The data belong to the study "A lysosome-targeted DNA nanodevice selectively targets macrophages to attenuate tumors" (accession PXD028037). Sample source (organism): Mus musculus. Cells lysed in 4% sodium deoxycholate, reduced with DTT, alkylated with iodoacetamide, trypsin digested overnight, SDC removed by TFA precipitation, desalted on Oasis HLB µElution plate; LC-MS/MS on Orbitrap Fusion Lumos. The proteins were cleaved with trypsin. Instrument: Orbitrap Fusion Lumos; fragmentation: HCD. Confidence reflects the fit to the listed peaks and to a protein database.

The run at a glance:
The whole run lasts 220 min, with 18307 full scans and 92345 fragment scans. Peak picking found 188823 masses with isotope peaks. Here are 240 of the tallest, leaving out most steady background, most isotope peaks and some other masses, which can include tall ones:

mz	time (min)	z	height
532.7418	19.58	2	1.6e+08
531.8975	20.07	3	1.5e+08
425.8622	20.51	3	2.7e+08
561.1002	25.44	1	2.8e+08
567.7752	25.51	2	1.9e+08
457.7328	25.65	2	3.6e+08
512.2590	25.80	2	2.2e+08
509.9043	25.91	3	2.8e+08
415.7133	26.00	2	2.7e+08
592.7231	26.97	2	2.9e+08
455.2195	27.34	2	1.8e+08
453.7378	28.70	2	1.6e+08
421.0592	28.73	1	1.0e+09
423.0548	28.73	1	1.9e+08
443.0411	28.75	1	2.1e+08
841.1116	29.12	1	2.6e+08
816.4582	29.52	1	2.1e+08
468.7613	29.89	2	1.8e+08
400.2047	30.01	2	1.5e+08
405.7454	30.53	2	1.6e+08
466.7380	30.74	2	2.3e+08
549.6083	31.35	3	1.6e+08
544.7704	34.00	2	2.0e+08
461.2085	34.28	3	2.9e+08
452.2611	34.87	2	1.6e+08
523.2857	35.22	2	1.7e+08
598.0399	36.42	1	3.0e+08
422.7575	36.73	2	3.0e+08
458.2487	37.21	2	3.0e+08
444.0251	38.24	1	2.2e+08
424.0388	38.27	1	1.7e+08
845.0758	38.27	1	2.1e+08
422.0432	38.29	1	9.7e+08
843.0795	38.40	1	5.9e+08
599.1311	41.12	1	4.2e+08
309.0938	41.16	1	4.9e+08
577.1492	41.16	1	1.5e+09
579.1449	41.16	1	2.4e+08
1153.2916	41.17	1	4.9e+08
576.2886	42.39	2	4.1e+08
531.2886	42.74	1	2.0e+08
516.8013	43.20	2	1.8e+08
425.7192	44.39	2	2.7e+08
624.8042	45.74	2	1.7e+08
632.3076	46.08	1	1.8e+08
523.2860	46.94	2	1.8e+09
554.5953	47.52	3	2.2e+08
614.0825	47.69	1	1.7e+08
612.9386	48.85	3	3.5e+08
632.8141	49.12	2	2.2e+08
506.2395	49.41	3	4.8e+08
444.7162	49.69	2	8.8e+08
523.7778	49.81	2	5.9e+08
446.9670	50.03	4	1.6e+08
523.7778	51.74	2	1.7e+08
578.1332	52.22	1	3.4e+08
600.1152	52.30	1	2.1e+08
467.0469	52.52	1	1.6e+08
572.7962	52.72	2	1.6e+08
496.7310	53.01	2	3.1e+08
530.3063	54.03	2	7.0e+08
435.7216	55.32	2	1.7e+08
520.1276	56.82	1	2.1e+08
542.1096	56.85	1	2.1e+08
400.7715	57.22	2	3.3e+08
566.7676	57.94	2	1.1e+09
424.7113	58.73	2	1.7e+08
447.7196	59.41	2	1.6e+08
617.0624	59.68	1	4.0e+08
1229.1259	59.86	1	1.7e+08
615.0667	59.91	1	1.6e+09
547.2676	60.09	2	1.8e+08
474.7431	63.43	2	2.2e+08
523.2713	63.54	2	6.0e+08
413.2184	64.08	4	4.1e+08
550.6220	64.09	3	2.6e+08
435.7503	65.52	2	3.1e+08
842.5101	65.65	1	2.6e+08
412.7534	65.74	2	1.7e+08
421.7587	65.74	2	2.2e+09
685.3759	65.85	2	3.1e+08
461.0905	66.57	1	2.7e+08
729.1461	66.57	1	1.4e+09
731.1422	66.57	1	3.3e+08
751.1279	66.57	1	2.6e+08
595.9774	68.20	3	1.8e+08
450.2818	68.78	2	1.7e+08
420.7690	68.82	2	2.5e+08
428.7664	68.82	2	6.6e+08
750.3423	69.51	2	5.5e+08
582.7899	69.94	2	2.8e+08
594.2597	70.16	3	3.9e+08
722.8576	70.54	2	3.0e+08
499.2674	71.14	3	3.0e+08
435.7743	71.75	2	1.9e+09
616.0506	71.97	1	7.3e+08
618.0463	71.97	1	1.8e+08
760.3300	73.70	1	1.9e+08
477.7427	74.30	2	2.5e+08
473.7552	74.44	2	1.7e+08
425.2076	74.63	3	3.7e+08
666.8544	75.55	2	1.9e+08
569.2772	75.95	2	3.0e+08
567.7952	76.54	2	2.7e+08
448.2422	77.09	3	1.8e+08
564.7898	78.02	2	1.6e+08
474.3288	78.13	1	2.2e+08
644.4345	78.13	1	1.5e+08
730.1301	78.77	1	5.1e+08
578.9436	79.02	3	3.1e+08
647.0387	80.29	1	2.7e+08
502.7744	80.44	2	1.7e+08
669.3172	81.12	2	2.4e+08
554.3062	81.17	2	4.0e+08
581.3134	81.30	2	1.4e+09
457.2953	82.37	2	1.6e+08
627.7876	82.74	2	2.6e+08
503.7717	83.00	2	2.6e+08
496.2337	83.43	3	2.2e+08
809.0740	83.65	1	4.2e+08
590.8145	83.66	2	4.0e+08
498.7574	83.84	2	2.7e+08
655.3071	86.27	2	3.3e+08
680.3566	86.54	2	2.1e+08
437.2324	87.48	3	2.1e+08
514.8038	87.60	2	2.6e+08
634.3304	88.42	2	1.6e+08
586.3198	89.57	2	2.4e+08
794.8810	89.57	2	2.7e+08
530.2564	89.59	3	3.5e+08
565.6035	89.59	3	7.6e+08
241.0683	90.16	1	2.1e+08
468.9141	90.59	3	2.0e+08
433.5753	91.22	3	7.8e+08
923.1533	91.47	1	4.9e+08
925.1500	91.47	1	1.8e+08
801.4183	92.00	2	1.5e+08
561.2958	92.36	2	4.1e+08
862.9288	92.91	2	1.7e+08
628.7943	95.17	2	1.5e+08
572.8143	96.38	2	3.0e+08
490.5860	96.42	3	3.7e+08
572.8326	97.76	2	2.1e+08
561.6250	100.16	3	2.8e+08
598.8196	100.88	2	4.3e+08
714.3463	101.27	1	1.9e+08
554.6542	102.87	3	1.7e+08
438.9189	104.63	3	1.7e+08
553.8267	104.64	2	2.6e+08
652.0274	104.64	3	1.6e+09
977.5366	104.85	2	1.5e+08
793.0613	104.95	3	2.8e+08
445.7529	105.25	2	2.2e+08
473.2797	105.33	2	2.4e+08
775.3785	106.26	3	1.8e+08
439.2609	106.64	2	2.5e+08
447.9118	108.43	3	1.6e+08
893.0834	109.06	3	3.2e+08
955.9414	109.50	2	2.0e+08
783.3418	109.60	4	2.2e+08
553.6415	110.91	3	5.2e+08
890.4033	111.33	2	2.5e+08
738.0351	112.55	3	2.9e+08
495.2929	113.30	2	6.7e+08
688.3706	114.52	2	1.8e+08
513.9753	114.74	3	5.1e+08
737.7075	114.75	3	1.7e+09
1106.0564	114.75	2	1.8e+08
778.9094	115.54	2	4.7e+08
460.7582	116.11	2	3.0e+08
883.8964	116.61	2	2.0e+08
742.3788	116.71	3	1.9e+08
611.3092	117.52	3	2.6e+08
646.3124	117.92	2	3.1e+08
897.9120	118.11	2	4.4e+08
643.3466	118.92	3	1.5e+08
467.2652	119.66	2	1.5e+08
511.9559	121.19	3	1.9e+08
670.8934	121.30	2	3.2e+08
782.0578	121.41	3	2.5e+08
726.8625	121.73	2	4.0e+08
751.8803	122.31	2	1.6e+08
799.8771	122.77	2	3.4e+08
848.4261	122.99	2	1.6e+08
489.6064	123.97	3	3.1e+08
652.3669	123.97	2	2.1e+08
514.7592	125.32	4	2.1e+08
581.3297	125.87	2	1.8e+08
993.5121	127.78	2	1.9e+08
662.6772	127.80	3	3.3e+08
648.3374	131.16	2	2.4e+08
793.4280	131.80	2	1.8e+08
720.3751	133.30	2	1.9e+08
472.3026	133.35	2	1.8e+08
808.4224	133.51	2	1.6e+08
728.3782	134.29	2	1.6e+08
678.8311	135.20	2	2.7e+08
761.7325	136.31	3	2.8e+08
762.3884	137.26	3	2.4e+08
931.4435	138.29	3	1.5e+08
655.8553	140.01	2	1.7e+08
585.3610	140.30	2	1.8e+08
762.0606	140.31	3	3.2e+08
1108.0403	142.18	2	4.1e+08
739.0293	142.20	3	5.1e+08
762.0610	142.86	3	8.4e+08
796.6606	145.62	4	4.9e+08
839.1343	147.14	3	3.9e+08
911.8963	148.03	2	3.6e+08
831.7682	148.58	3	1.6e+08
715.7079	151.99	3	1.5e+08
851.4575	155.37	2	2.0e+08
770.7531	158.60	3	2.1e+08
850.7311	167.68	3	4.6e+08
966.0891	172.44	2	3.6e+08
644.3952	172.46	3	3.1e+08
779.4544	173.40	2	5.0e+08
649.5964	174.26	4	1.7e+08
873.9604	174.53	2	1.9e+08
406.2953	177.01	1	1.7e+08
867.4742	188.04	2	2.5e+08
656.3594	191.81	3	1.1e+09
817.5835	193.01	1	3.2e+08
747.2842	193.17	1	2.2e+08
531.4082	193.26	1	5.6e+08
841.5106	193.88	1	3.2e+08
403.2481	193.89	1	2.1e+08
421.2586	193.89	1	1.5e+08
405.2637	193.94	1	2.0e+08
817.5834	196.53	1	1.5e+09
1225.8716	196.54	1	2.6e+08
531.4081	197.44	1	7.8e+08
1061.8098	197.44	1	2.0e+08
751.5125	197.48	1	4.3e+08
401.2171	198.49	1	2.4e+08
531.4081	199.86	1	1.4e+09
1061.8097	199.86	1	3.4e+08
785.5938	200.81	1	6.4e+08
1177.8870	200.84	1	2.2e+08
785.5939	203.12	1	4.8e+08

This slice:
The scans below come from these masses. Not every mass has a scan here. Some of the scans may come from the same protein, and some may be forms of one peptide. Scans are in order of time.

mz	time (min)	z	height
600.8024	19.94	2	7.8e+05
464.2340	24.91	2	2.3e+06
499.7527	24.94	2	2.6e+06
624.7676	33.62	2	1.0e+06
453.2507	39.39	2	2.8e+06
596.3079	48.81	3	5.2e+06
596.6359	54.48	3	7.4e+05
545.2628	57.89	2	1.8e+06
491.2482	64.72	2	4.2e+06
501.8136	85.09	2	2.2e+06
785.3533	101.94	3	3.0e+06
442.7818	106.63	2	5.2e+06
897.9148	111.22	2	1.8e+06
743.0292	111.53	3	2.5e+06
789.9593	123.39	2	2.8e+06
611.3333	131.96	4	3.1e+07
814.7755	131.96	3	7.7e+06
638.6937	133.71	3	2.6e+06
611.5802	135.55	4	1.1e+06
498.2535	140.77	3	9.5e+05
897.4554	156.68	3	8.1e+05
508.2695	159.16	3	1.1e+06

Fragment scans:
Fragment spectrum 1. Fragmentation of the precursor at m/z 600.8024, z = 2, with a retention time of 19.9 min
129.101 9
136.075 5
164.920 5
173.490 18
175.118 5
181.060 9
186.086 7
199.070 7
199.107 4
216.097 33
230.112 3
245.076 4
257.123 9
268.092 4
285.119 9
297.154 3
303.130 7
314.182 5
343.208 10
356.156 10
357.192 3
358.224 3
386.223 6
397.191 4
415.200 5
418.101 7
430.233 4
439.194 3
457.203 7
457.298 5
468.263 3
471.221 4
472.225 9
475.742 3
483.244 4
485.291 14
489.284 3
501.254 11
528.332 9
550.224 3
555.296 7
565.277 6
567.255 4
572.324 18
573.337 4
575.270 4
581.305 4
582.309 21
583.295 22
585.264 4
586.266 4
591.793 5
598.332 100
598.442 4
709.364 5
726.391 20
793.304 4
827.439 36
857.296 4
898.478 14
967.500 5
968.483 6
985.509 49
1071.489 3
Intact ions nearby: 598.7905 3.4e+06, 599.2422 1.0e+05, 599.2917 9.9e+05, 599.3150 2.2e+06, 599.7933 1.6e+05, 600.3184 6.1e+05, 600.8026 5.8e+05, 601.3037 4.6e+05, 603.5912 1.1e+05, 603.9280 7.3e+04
Peak labels: y1 (175.118); b2-17 (199.070); b2 (216.097); internal TQ (230.112); b3-18 (285.119); internal QPA (297.154); b3 (303.130); y3 (343.208); b4-18 (356.156); b5-18 (457.203); y6-17 (581.305); b6-18 (585.264); parent-18(2+) (591.793); y6 (598.332); y7-17 (709.364); y7 (726.391); y8 (827.439); y9 (898.478); y10-18 (967.500); y10-17 (968.483); y10 (985.509)
Candidate: SQSATQPASPAR
Estimated probability: 99%
Competing matches: none close
From: Alpha-ketoglutarate-dependent dioxygenase alkB homolog 3 (Alkbh3, Q8K1E6)

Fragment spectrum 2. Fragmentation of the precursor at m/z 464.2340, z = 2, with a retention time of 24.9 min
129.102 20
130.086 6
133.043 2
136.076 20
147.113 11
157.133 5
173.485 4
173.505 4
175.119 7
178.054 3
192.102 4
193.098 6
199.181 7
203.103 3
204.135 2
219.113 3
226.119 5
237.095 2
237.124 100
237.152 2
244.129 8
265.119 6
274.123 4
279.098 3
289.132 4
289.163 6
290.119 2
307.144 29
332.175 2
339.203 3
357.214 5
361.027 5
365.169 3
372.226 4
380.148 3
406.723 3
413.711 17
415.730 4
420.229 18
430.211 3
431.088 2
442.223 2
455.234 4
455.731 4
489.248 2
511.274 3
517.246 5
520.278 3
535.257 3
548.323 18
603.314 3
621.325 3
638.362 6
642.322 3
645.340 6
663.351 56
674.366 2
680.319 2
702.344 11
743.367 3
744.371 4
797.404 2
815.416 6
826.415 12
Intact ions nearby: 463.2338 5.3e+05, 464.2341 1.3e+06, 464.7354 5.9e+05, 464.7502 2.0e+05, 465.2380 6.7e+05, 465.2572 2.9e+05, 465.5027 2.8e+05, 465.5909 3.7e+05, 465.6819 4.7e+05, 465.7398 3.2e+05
Peak labels: y1-18 (129.102); y1-17 (130.086); immonium C(cam) (133.043); immonium Y (136.076); y1 (147.113); a2 (237.124); internal DK (244.129); b2 (265.119); internal LC(+57.02) (274.123); internal YD (279.098); y2-18 (289.132); y2-17 (290.119); y2 (307.144); y5(2+) (332.175); internal DKL (357.214); b3 (380.148); y6(2+) (413.711); y3 (420.229); parent-18(2+) (455.234); internal DKLC(+57.02) (517.246); internal YDKL (520.278); y4 (548.323); b5-18 (603.314); b5 (621.325); y5-18 (645.340); y5 (663.351); y6 (826.415)
Candidate: TYDKLC(+57.02)K
Estimated probability: 99%
Competing matches: none close
From: Small ribosomal subunit protein eS25 (Rps25, P62852)

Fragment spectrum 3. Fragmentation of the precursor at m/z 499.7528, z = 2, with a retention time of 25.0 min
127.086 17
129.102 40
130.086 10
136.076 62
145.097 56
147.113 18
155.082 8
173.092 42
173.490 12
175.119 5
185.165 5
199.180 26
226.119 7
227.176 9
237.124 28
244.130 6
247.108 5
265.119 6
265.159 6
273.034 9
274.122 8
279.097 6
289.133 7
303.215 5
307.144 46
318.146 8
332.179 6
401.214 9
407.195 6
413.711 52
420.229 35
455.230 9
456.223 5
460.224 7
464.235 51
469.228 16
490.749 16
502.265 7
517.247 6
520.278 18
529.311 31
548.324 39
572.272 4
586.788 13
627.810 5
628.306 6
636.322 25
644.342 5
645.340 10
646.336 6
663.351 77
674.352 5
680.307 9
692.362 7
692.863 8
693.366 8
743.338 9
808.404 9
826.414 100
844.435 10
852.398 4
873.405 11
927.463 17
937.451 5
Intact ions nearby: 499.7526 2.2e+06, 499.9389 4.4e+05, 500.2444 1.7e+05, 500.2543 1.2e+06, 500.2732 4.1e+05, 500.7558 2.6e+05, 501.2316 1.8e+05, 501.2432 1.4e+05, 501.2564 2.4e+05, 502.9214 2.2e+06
Against scan 2, this peptide measures about 71.04 Da heavier. The two peak together, so the shorter may have broken off the longer in the ion source. The peaks in common include that scan's y1, y2, y3, y4, y5, y5(2+), y6 and y6(2+). Moved by the same mass: scan 2's b5 to 692.362 (b6 here).
Peak labels: y1-18 (129.102); y1-17 (130.086); immonium Y (136.076); a2 (145.097); y1 (147.113); b2-18 (155.082); b2 (173.092); internal TY-28 (237.124); internal DK (244.130); internal TY-18 (247.108); internal TY (265.119); internal LC(+57.02) (274.122); internal YD (279.097); y2-18 (289.133); y2 (307.144); b3-18 (318.146); y5(2+) (332.179); internal YDK (407.195); y6(2+) (413.711); y3 (420.229); y7-18(2+) (455.230); y7(2+) (464.235); parent-18(2+) (490.749); internal DKLC(+57.02) (517.247); internal YDKL (520.278); y4 (548.324); y5-18 (645.340); y5 (663.351); b6-18 (674.352); b6 (692.362); y6-18 (808.404); y6 (826.414); b7 (852.398); y7 (927.463)
Candidate: ATYDKLC(+57.02)K
Estimated probability: 99%
Competing matches: none close
From: Small ribosomal subunit protein eS25 (Rps25, P62852)

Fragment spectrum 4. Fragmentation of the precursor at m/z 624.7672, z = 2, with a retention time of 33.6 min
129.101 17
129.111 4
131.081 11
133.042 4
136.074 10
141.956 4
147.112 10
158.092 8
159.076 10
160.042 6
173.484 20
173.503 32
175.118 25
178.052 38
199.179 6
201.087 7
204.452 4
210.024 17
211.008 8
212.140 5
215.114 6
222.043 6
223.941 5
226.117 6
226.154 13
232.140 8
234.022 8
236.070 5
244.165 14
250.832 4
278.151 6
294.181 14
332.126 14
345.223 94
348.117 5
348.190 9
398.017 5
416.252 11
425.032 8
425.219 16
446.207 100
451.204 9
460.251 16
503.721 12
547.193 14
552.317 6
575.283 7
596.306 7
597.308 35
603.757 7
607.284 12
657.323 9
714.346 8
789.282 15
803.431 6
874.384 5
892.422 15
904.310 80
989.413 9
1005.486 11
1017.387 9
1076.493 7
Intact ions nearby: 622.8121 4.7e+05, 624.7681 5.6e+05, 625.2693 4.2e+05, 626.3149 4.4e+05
Peak labels: nothing assigned
Candidate: not identified

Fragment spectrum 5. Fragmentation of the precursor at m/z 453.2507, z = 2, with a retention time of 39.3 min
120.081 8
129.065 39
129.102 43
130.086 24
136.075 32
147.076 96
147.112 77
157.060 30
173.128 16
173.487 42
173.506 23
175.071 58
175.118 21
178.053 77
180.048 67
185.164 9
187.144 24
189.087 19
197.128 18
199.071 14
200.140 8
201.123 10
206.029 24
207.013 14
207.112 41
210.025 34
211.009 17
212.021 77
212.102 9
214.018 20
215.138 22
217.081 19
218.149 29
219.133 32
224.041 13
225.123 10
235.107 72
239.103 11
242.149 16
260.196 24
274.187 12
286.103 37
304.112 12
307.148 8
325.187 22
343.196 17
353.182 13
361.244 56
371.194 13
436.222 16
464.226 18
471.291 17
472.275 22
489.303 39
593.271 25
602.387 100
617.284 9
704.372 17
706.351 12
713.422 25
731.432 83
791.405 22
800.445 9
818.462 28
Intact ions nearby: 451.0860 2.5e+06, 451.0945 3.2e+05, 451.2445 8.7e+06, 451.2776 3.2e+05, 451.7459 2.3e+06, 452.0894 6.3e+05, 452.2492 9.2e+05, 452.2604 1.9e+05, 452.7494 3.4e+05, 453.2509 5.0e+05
Peak labels: y1-18 (129.102); y1-17 (130.086); a2 (147.076); y1 (147.112); b2-18 (157.060); b2 (175.071); y2 (260.196); b3-18 (286.103); b3 (304.112); internal LQT-18 (325.187); internal LQT (343.196); internal ELQ-18 (353.182); y3 (361.244); internal ELQ (371.194); y4-18 (471.291); y4-17 (472.275); y4 (489.303); y5 (602.387); y6-18 (713.422); y6 (731.432); y7-18 (800.445); y7 (818.462)
Candidate: SSELQTIK
Estimated probability: 99%
Competing matches: none close
From: RNA-binding protein Raly (Raly, Q64012)

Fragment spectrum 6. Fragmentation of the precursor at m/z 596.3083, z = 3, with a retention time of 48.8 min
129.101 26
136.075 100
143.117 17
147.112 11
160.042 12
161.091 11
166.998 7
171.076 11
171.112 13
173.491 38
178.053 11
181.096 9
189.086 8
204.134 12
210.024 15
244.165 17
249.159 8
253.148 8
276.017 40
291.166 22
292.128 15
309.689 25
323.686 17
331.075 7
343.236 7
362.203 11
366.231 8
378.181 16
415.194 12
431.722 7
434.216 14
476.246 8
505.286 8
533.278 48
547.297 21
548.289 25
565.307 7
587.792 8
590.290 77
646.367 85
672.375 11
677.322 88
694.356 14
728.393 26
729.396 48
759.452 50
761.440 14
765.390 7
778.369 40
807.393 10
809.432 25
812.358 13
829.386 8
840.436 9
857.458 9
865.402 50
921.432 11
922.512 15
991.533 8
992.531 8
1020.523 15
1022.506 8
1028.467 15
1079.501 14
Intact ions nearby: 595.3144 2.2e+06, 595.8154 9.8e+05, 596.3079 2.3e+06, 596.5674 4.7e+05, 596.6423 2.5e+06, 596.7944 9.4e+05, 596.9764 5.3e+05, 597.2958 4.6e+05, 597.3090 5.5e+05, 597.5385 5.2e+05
Peak labels: y1-18 (129.101); immonium Y (136.075); y1 (147.112); internal ST-28 (161.091); internal ST-18 (171.076); internal ST (189.086); y2 (204.134); y3 (291.166); b6(2+) (323.686); y4 (362.203); internal PAHQ (434.216); y5 (476.246); b5 (547.297); y7 (590.290); b6 (646.367); y8 (677.322); b7 (759.452); y9 (778.369); y10 (865.402); b8 (922.512); b9-18 (991.533); b9-17 (992.531); y11 (1028.467)
Candidate: IPAHQVLYSTSGGNASGK
Estimated probability: 99%
Competing matches: none close
From: Myoferlin (Myof, Q69ZN7)

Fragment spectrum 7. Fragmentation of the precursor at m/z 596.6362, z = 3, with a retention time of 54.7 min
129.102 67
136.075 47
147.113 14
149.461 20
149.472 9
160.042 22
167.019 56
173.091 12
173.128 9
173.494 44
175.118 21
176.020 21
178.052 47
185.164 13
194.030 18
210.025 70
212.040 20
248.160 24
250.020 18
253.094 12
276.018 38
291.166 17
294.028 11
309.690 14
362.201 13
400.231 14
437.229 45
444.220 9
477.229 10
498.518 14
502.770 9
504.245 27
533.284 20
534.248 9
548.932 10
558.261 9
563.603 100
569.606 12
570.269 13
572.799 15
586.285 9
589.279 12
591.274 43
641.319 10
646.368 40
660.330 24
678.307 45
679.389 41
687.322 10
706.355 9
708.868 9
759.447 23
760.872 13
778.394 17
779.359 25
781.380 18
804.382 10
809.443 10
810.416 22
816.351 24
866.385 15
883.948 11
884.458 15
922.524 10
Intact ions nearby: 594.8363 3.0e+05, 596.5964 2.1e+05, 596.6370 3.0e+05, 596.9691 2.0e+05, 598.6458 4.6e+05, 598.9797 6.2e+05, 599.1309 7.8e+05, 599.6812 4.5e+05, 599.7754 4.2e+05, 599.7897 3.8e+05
Relative to scan 6, the neutral mass is about 0.98 Da heavier. The peaks in common include scan 6's b6, b7, b8, y1, y3 and y4. Moved by the same mass: scan 6's y5 to 477.229, y7 to 591.274, y8 to 678.307, y9 to 779.359, y10 to 866.385.
Peak labels: y1-18 (129.102); immonium Y (136.075); y1 (147.113); y4-17(2+) (173.091); y3 (291.166); y4 (362.201); y5 (477.229); internal PAHQV (533.284); y6 (534.248); y7 (591.274); b6 (646.368); y8 (678.307); b7 (759.447); y9 (779.359); y10 (866.385); b8 (922.524)
Candidate: IPAHQVLYSTSGGN(+0.98)ASGK
Estimated probability: 98%
Competing matches: none close
From: Myoferlin (Myof, Q69ZN7)

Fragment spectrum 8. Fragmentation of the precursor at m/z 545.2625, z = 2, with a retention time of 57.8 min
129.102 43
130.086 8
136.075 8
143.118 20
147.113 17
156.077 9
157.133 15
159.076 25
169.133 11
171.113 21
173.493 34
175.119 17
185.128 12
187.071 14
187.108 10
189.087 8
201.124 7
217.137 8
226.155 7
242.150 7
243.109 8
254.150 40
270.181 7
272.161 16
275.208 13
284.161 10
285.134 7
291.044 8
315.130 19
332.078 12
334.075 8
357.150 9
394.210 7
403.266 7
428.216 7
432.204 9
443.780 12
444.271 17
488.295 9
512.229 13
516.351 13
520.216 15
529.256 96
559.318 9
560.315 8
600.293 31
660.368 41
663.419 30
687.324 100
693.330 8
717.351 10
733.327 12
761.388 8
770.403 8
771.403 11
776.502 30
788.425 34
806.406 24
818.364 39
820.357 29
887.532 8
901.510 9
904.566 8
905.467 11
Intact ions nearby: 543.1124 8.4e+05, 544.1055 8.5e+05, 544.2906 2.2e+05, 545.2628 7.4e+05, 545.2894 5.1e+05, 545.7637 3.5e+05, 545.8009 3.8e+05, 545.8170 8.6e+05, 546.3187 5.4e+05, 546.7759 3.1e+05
Peak labels: b2 (159.076); y1 (175.119); b3-18 (254.150); b3 (272.161); y3 (432.204); y4-17 (512.229); y4 (529.256); y5 (600.293); y6 (687.324); y7 (818.364)
Candidate: ASLMSAPPC(+57.02)R
Estimated probability: 99%
Competing matches: none close
From: Myoferlin (Myof, Q69ZN7)
Looks chimeric with: DAQLFIQKK, 2+, precursor 545.82. Ions: y1 (147.113); b2 (187.071); y2 (275.208); b3 (315.130); y3 (403.266); b4 (428.216); y4 (516.351); y5 (663.419); y6 (776.502); y7 (904.566)

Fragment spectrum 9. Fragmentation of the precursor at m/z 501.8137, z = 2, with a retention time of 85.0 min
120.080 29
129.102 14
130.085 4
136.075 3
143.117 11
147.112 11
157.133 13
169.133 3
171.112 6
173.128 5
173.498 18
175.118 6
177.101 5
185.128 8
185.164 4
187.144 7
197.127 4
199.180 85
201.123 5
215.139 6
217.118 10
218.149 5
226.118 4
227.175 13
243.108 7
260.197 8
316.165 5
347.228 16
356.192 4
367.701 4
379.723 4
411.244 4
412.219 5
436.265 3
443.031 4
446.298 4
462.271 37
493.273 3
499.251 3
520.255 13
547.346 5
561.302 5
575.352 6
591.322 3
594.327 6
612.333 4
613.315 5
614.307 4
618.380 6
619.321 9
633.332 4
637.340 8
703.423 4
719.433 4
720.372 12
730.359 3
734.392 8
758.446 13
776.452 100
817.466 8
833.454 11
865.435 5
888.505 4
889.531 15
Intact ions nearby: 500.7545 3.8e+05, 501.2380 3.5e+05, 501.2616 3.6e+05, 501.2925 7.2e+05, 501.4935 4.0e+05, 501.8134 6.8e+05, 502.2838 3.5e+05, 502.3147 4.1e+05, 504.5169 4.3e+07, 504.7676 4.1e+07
Peak labels: y1-18 (129.102); y1-17 (130.085); internal IG-28 (143.117); y1 (147.112); internal IG (171.112); internal TV-28 (173.128); a2 (199.180); internal TV (201.123); b2 (227.175); y2 (260.197); y3 (347.228); y8-18(2+) (379.723); y9-18(2+) (436.265); y4 (446.298); y5 (547.346); y6 (618.380); y7 (719.433); y8-18 (758.446); y8 (776.452); y9 (889.531)
Candidate: LIGTATVSLK
Estimated probability: 99%
Competing matches: none close
From: Myoferlin (Myof, Q69ZN7)

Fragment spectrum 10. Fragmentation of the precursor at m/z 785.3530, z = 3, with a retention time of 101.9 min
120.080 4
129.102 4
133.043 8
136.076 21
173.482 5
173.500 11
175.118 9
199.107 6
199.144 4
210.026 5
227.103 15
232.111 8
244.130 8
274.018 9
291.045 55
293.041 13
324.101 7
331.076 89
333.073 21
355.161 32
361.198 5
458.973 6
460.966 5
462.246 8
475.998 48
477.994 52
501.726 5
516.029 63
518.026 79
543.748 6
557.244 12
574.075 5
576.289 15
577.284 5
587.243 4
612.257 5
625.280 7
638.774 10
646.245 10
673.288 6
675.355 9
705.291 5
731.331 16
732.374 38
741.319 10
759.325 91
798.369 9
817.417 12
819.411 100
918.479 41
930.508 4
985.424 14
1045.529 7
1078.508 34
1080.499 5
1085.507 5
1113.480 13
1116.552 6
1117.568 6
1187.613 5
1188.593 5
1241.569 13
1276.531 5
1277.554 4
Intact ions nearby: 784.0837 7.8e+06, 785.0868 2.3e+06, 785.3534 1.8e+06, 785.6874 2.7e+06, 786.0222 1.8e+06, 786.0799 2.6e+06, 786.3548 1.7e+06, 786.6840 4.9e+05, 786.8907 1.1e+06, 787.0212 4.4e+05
Peak labels: immonium F (120.080); immonium C(cam) (133.043); immonium Y (136.076); y1 (175.118); internal PE-28 (199.107); internal PE (227.103); internal VSG (244.130); internal YC(+57.02) (324.101); internal PEQ (355.161); y2 (361.198); y3 (462.246); b10(2+) (557.244); y4 (576.289); b11(2+) (638.774); b6 (646.245); y5 (675.355); a7 (731.331); y6 (732.374); b7-18 (741.319); b7 (759.325); y13(2+) (798.369); y7 (819.411); y8 (918.479); b9 (985.424); y9 (1078.508); b10 (1113.480); y10 (1241.569); b11 (1276.531)
Candidate: FGSHC(+57.02)GIPEQYC(+57.02)VSGVNTWR
Estimated probability: 99%
Competing matches: none close
From: Myoferlin (Myof, Q69ZN7)

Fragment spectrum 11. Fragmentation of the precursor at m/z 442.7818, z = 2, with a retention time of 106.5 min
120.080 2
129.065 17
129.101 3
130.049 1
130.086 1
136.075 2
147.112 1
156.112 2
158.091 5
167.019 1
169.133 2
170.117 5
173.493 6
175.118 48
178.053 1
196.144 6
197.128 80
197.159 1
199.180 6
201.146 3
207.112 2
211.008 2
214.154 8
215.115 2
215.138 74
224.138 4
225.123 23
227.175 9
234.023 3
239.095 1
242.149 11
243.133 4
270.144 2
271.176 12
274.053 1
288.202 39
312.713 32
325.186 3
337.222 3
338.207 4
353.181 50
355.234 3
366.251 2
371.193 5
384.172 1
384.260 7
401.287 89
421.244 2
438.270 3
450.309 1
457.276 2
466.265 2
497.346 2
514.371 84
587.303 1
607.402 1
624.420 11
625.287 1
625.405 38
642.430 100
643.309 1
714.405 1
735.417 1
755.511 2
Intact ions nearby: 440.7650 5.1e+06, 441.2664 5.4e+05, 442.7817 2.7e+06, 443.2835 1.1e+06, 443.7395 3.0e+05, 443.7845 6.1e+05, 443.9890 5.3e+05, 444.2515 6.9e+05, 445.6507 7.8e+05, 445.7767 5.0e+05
Peak labels: y1-17 (158.091); y1 (175.118); internal IL-28 (199.180); internal IQ-28 (214.154); a2 (215.138); b2-18 (225.123); internal IL (227.175); internal IQ (242.149); b2 (243.133); y2-17 (271.176); y2 (288.202); b3-18 (353.181); internal IQI (355.234); b3 (371.193); y3-17 (384.260); y3 (401.287); b4-18 (466.265); y4-17 (497.346); y4 (514.371); y5-17 (625.405); y5 (642.430); y6 (755.511)
Candidate: EIQILLR
Estimated probability: 99%
Competing matches: none close
From: Mitogen-activated protein kinase 3 (Mapk3, Q63844)

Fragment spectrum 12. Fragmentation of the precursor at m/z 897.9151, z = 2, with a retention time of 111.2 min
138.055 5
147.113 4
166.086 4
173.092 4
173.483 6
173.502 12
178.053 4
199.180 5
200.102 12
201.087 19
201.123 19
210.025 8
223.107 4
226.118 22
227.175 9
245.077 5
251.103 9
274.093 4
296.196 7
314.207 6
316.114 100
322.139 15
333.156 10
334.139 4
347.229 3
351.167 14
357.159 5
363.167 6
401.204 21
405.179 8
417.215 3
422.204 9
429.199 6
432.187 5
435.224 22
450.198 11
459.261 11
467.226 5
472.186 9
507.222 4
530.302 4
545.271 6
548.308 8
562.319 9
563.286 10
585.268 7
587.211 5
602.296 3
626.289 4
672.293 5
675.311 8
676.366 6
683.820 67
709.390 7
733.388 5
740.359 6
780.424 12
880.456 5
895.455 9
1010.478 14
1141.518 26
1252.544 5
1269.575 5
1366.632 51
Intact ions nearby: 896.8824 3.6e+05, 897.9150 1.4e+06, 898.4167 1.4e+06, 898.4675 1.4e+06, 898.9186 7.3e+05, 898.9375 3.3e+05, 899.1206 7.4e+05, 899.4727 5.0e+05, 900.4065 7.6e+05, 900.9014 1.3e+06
Peak labels: y1 (147.113); a2 (173.092); b2 (201.087); internal TV (201.123); internal PQ (226.118); internal ED (245.077); b3 (316.114); internal DAF (334.139); y3 (347.229); internal PQM (357.159); internal FSQ (363.167); a4 (401.204); b4 (429.199); internal PQMD (472.186); y5 (562.319); internal PQMDD (587.211); y11-18(2+) (626.289); y12-17(2+) (675.311); y12(2+) (683.820); y6 (709.390); y13(2+) (740.359); y7 (780.424); y8 (895.455); y9 (1010.478); y10 (1141.518); y11-17 (1252.544); y11 (1269.575); y12 (1366.632)
Candidate: AEDIPQMDDAFSQTVK
Estimated probability: 99%
Competing matches: none close
From: Myoferlin (Myof, Q69ZN7)

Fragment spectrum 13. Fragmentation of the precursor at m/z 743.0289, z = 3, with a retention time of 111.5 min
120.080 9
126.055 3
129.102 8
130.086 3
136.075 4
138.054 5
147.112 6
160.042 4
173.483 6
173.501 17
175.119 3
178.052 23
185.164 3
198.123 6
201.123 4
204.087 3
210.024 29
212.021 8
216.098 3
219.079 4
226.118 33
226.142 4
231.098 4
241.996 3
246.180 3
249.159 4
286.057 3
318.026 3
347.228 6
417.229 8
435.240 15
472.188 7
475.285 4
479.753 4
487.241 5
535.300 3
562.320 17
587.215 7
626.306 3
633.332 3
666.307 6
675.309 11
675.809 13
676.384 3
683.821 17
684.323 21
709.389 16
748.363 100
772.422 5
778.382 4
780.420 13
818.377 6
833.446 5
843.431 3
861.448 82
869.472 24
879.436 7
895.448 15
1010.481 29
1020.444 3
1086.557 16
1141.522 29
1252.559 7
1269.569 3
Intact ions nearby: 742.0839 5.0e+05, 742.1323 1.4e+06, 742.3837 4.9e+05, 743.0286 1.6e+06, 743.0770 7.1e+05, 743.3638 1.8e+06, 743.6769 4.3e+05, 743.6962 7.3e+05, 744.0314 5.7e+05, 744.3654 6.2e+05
Relative to scan 12, the neutral mass is about 432.25 Da heavier. Shared peaks include that scan's y5, y6, y7, y8, y9, y10, y11 and y12(2+). Moved by the same mass: that scan's b2 to 633.332 (b5 here), b3 to 748.363 (b6 here), b4 to 861.448 (b7 here).
Peak labels: immonium F (120.080); y1-18 (129.102); y1-17 (130.086); immonium Y (136.075); y1 (147.112); internal PQ-28 (198.123); internal TV (201.123); internal SQ (216.098); internal PQ (226.118); y2 (246.180); a2 (249.159); y3 (347.228); internal PQMD (472.188); y4 (475.285); b8(2+) (479.753); y5 (562.320); internal PQMDD (587.215); b5 (633.332); y12-17(2+) (675.309); y12-17(2+) iso1 (675.809); y12(2+) (683.821); y12(2+) iso1 (684.323); y6 (709.389); b6 (748.363); y7 (780.420); a7 (833.446); b7-18 (843.431); b7 (861.448); y8 (895.448); y9 (1010.481); b9 (1086.557); y10 (1141.522); y11-17 (1252.559); y11 (1269.569)
Candidate: IYRAEDIPQMDDAFSQTVK
Estimated probability: 99%
Competing matches: none close
From: Myoferlin (Myof, Q69ZN7)

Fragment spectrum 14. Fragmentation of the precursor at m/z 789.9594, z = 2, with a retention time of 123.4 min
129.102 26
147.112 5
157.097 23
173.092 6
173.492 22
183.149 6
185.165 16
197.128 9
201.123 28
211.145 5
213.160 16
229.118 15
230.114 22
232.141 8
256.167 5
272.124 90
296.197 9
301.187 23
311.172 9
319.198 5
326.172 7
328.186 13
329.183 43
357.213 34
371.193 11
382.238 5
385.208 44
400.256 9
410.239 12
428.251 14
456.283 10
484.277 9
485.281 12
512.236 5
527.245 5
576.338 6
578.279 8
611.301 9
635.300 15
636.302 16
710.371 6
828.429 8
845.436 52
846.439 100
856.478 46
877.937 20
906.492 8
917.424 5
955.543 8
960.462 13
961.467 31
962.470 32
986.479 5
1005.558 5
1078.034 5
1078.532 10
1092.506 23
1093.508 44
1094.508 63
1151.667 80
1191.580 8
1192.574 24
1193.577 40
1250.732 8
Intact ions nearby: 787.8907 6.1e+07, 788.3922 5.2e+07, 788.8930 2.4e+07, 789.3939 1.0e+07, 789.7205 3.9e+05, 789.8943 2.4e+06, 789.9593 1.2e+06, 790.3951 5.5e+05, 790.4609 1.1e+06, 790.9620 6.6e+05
Peak labels: y1-18 (129.102); y1 (147.112); b2 (173.092); b3 (230.114); internal GVV (256.167); internal VVP (296.197); a4 (301.187); b4-18 (311.172); internal VEV (328.186); b4 (329.183); a5 (400.256); b5-18 (410.239); b5 (428.251); y4-18 (456.283); internal PGEVE (512.236); y11(2+) (576.338); internal PGEVEV (611.301); y8 (856.478); y9 (955.543); y11 (1151.667); y12 (1250.732)
Candidate: TAGVVPVVPGEVEVVK
Estimated probability: 90%
Competing matches: none close
From: Mitogen-activated protein kinase 3 (Mapk3, Q63844)

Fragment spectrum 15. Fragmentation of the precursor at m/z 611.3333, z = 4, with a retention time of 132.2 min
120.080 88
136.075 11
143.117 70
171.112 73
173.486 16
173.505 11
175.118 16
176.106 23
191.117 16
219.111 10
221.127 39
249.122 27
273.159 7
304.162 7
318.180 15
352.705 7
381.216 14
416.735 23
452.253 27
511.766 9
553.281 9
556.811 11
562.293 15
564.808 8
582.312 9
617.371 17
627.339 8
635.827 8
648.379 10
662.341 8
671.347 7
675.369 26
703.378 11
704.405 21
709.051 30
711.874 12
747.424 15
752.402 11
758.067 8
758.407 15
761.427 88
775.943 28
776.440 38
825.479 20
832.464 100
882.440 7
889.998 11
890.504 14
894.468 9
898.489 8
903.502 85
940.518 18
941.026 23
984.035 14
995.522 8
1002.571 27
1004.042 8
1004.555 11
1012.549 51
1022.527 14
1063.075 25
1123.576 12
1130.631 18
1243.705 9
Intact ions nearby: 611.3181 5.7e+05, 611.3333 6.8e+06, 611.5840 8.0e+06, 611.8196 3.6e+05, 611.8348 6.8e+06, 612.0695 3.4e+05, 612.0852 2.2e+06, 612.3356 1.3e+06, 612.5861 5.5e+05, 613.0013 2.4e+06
Peak labels: immonium F (120.080); a2 (143.117); b2 (171.112); y1 (175.118); internal AF-28 (191.117); internal AF (219.111); internal FT-28 (221.127); internal FT (249.122); b3 (318.180); y6(2+) (352.705); y7(2+) (381.216); y8(2+) (416.735); y9(2+) (452.253); y11-18(2+) (556.811); y5 (617.371); y18(3+) (627.339); y20(3+) (675.369); y6 (704.405); y21(3+) (709.051); b14-18(2+) (711.874); y14(2+) (747.424); y22(3+) (758.067); y22(3+) iso1 (758.407); y7 (761.427); y15(2+) (775.943); y15(2+) iso1 (776.440); y16(2+) (825.479); y8 (832.464); y17(2+) (889.998); y17(2+) iso1 (890.504); y9 (903.502); y18(2+) (940.518); y18(2+) iso1 (941.026); y19(2+) (984.035); y10 (1002.571); y20-17(2+) (1004.042); y20(2+) (1012.549); y21(2+) (1063.075); y11 (1130.631); y12 (1243.705)
Candidate: VAFTGSTEVGHLIQVAAGSSNLKR
Estimated probability: 99%
Competing matches: none close
From: Aldehyde dehydrogenase, mitochondrial (Aldh2, P47738)

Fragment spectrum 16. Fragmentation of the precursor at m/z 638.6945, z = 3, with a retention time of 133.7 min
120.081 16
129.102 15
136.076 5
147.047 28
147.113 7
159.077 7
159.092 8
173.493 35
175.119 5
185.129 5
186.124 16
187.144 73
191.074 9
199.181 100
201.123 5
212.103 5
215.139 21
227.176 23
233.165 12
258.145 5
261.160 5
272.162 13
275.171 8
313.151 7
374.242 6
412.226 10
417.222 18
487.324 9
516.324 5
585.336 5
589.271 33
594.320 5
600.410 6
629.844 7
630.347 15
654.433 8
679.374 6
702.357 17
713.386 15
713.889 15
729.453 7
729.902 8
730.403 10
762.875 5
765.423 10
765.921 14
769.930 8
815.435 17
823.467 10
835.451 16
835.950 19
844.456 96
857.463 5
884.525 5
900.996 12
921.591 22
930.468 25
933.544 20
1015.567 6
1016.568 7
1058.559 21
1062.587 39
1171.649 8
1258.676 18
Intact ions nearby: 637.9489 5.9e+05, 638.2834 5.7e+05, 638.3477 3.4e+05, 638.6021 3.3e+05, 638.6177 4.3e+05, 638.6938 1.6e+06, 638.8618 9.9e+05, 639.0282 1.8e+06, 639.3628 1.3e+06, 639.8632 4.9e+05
Against scan 9, the neutral mass is about 911.45 Da heavier. Shared peaks include that scan's b2. Shifted by that mass: scan 9's y1 to 1058.559 (y9 here), y2 to 1171.649 (y10 here), y3 to 1258.676 (y11 here).
Peak labels: internal GT (159.077); y1 (175.119); a2 (199.181); internal TV (201.123); b2 (227.176); internal IGT (272.162); y3 (417.222); y5 (589.271); y11(2+) (629.844); y12(2+) (679.374); y6 (702.357); y13(2+) (729.902); y13(2+) iso1 (730.403); y14(2+) (765.423); y14(2+) iso1 (765.921); y7 (815.435); y16-18(2+) (835.451); y16-17(2+) (835.950); y16(2+) (844.456); y17(2+) (900.996); y8 (930.468); y9 (1058.559); y10 (1171.649); y11 (1258.676)
Candidate: LIGTATVSLKDLIGDQNR
Estimated probability: 99%
Competing matches: none close
From: Myoferlin (Myof, Q69ZN7)

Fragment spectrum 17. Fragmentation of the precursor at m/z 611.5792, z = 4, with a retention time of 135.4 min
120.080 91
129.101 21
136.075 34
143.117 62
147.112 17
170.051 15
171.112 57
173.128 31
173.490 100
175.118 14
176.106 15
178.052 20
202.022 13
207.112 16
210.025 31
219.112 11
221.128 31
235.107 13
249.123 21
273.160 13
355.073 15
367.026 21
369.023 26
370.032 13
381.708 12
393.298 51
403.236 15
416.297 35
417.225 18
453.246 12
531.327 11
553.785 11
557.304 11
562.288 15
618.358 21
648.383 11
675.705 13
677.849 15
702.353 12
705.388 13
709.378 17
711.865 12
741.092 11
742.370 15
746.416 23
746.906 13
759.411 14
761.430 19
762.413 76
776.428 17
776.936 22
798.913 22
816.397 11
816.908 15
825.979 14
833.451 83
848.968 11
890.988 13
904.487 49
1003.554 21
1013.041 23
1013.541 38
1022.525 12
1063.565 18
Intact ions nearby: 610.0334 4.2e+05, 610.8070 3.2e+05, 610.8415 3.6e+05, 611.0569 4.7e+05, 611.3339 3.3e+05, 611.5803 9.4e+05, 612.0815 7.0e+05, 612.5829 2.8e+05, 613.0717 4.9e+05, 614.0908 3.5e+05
Against scan 15, this peptide measures about 0.98 Da heavier. Recurring here: scan 15's b2 and y1. Moved by the same mass, divided by the ion's charge: scan 15's y5 to 618.358, y6 to 705.388, y7 to 762.413, y7(2+) to 381.708, y8 to 833.451.
Peak labels: immonium F (120.080); a2 (143.117); b2 (171.112); y1 (175.118); internal AF (219.112); internal FT-28 (221.128); internal FT (249.123); y7(2+) (381.708); y3 (416.297); y8(2+) (417.225); y4 (531.327); y11-18(2+) (557.304); y5 (618.358); y20(3+) (675.705); y6 (705.388); y21(3+) (709.378); b14-18(2+) (711.865); y7 (762.413); y15(2+) (776.428); y15(2+) iso1 (776.936); y16(2+) (825.979); y8 (833.451); y9 (904.487); y10 (1003.554); y20(2+) (1013.041); y20(2+) iso1 (1013.541); y21(2+) (1063.565)
Candidate: VAFTGSTEVGHLIQVAAGSSN(+0.98)LKR
Estimated probability: 98%
Competing matches: none close
From: Aldehyde dehydrogenase, mitochondrial (Aldh2, P47738)

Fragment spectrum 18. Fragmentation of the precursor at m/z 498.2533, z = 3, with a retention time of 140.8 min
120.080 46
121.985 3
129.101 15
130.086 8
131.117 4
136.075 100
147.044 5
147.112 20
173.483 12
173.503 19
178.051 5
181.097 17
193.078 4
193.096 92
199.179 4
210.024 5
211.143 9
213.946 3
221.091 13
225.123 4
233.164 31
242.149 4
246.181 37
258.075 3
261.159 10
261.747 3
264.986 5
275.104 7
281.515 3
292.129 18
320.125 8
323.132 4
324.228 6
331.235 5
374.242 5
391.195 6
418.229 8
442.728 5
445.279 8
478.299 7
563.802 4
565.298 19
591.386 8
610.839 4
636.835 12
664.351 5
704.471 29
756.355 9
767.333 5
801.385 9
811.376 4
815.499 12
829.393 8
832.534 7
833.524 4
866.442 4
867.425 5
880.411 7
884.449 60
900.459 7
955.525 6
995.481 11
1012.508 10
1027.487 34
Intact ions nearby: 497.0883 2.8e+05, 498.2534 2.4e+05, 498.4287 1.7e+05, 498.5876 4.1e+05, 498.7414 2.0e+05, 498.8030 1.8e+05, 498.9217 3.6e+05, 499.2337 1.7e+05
Peak labels: nothing assigned
Candidate: unassigned

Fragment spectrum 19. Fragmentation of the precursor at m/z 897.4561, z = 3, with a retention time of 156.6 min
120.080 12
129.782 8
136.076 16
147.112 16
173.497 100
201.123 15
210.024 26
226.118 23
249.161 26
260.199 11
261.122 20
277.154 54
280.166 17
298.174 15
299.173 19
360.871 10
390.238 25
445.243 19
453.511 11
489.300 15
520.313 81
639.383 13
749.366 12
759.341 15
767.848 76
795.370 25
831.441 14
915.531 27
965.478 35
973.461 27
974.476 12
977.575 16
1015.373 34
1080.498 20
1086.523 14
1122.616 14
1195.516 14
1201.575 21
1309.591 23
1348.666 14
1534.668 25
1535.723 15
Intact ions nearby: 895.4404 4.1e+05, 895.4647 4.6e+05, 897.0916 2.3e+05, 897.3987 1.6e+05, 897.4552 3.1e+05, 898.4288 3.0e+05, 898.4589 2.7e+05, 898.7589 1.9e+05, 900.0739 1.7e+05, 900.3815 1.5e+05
Peak labels: immonium Y (136.076); y1 (147.112); internal QP (226.118); a2 (249.161); y2 (260.199); internal PY (261.122); b2 (277.154); internal QGL (299.173); b3 (390.238); b4 (489.300); y4 (520.313); y13-17(2+) (759.341); y13(2+) (767.848); y6 (795.370); b8 (915.531); y8 (965.478); y9 (1080.498); y11 (1309.591); y13 (1534.668)
Candidate: IYIVQGLQLQPQDNN(+0.98)GLC(+57.02)DPYIK
Estimated probability: 98%
Competing matches: none close
From: Myoferlin (Myof, Q69ZN7)

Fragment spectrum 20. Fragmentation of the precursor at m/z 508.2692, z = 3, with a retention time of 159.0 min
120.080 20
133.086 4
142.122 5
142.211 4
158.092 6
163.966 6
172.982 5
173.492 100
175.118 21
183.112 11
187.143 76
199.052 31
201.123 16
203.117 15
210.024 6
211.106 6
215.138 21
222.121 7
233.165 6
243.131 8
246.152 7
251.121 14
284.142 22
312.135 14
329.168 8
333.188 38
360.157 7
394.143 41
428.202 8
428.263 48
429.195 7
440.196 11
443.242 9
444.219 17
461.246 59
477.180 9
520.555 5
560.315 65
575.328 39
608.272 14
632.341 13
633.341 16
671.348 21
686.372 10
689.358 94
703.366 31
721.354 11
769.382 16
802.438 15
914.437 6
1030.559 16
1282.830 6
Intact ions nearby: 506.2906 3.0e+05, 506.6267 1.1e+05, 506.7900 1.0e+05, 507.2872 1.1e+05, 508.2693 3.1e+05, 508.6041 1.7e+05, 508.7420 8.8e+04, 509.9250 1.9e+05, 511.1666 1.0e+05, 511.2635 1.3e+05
Peak labels: immonium F (120.080); y1-17 (158.092); y1 (175.118); a2 (187.143); b2 (215.138); y4-18(2+) (222.121); internal IE (243.131); y2 (246.152); y3 (333.188); internal MDL (360.157); internal FMD (394.143); y4-18 (443.242); y4-17 (444.219); y4 (461.246); y5 (560.315); b5 (608.272); y6-18 (671.348); y6 (689.358); b6 (721.354); y7 (802.438); y9 (1030.559)
Candidate: TIFMDLIEVQSAR
Estimated probability: 99%
Competing matches: none close
From: Peroxisomal acyl-coenzyme A oxidase 3 (Acox3, Q9EPL9)

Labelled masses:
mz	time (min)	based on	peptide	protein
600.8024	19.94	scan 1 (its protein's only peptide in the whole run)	SQSATQPASPAR	Alkbh3 (rests on one peptide)
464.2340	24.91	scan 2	TYDKLC(+57.02)K	Rps25
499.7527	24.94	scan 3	ATYDKLC(+57.02)K	Rps25
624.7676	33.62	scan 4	unlabelled	-
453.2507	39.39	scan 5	SSELQTIK	Raly
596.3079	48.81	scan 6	IPAHQVLYSTSGGNASGK	Myof
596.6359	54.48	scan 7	IPAHQVLYSTSGGN(+0.98)ASGK	Myof
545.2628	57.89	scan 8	ASLMSAPPC(+57.02)R	Myof
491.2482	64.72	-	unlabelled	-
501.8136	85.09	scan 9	LIGTATVSLK	Myof
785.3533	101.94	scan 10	FGSHC(+57.02)GIPEQYC(+57.02)VSGVNTWR	Myof
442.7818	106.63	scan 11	EIQILLR	Mapk3
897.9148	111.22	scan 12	AEDIPQMDDAFSQTVK	Myof
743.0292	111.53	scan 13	IYRAEDIPQMDDAFSQTVK	Myof
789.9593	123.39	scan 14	TAGVVPVVPGEVEVVK	Mapk3
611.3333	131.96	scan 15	VAFTGSTEVGHLIQVAAGSSNLKR	Aldh2
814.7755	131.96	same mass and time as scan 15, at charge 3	VAFTGSTEVGHLIQVAAGSSNLKR	Aldh2
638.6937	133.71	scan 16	LIGTATVSLKDLIGDQNR	Myof
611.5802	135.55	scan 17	VAFTGSTEVGHLIQVAAGSSN(+0.98)LKR	Aldh2
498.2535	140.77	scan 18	unlabelled	-
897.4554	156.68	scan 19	IYIVQGLQLQPQDNN(+0.98)GLC(+57.02)DPYIK	Myof
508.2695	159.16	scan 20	TIFMDLIEVQSAR	Acox3

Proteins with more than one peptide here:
- Scans 2 and 3: 2 peptides of Small ribosomal subunit protein eS25 (Rps25, P62852). These scans cover residues 53-60 of its 125 residues.
- Scans 6, 7, 8, 9, 10, 12, 13, 16 and 19: 8 peptides of Myoferlin (Myof, Q69ZN7). These scans cover residues 80-97, 364-382, 778-795, 1404-1413, 1544-1566 and 1636-1655 of its 2048 residues.
- Scans 11 and 14: 2 peptides of Mitogen-activated protein kinase 3 (Mapk3, Q63844). These scans cover residues 18-33 and 89-95 of its 380 residues.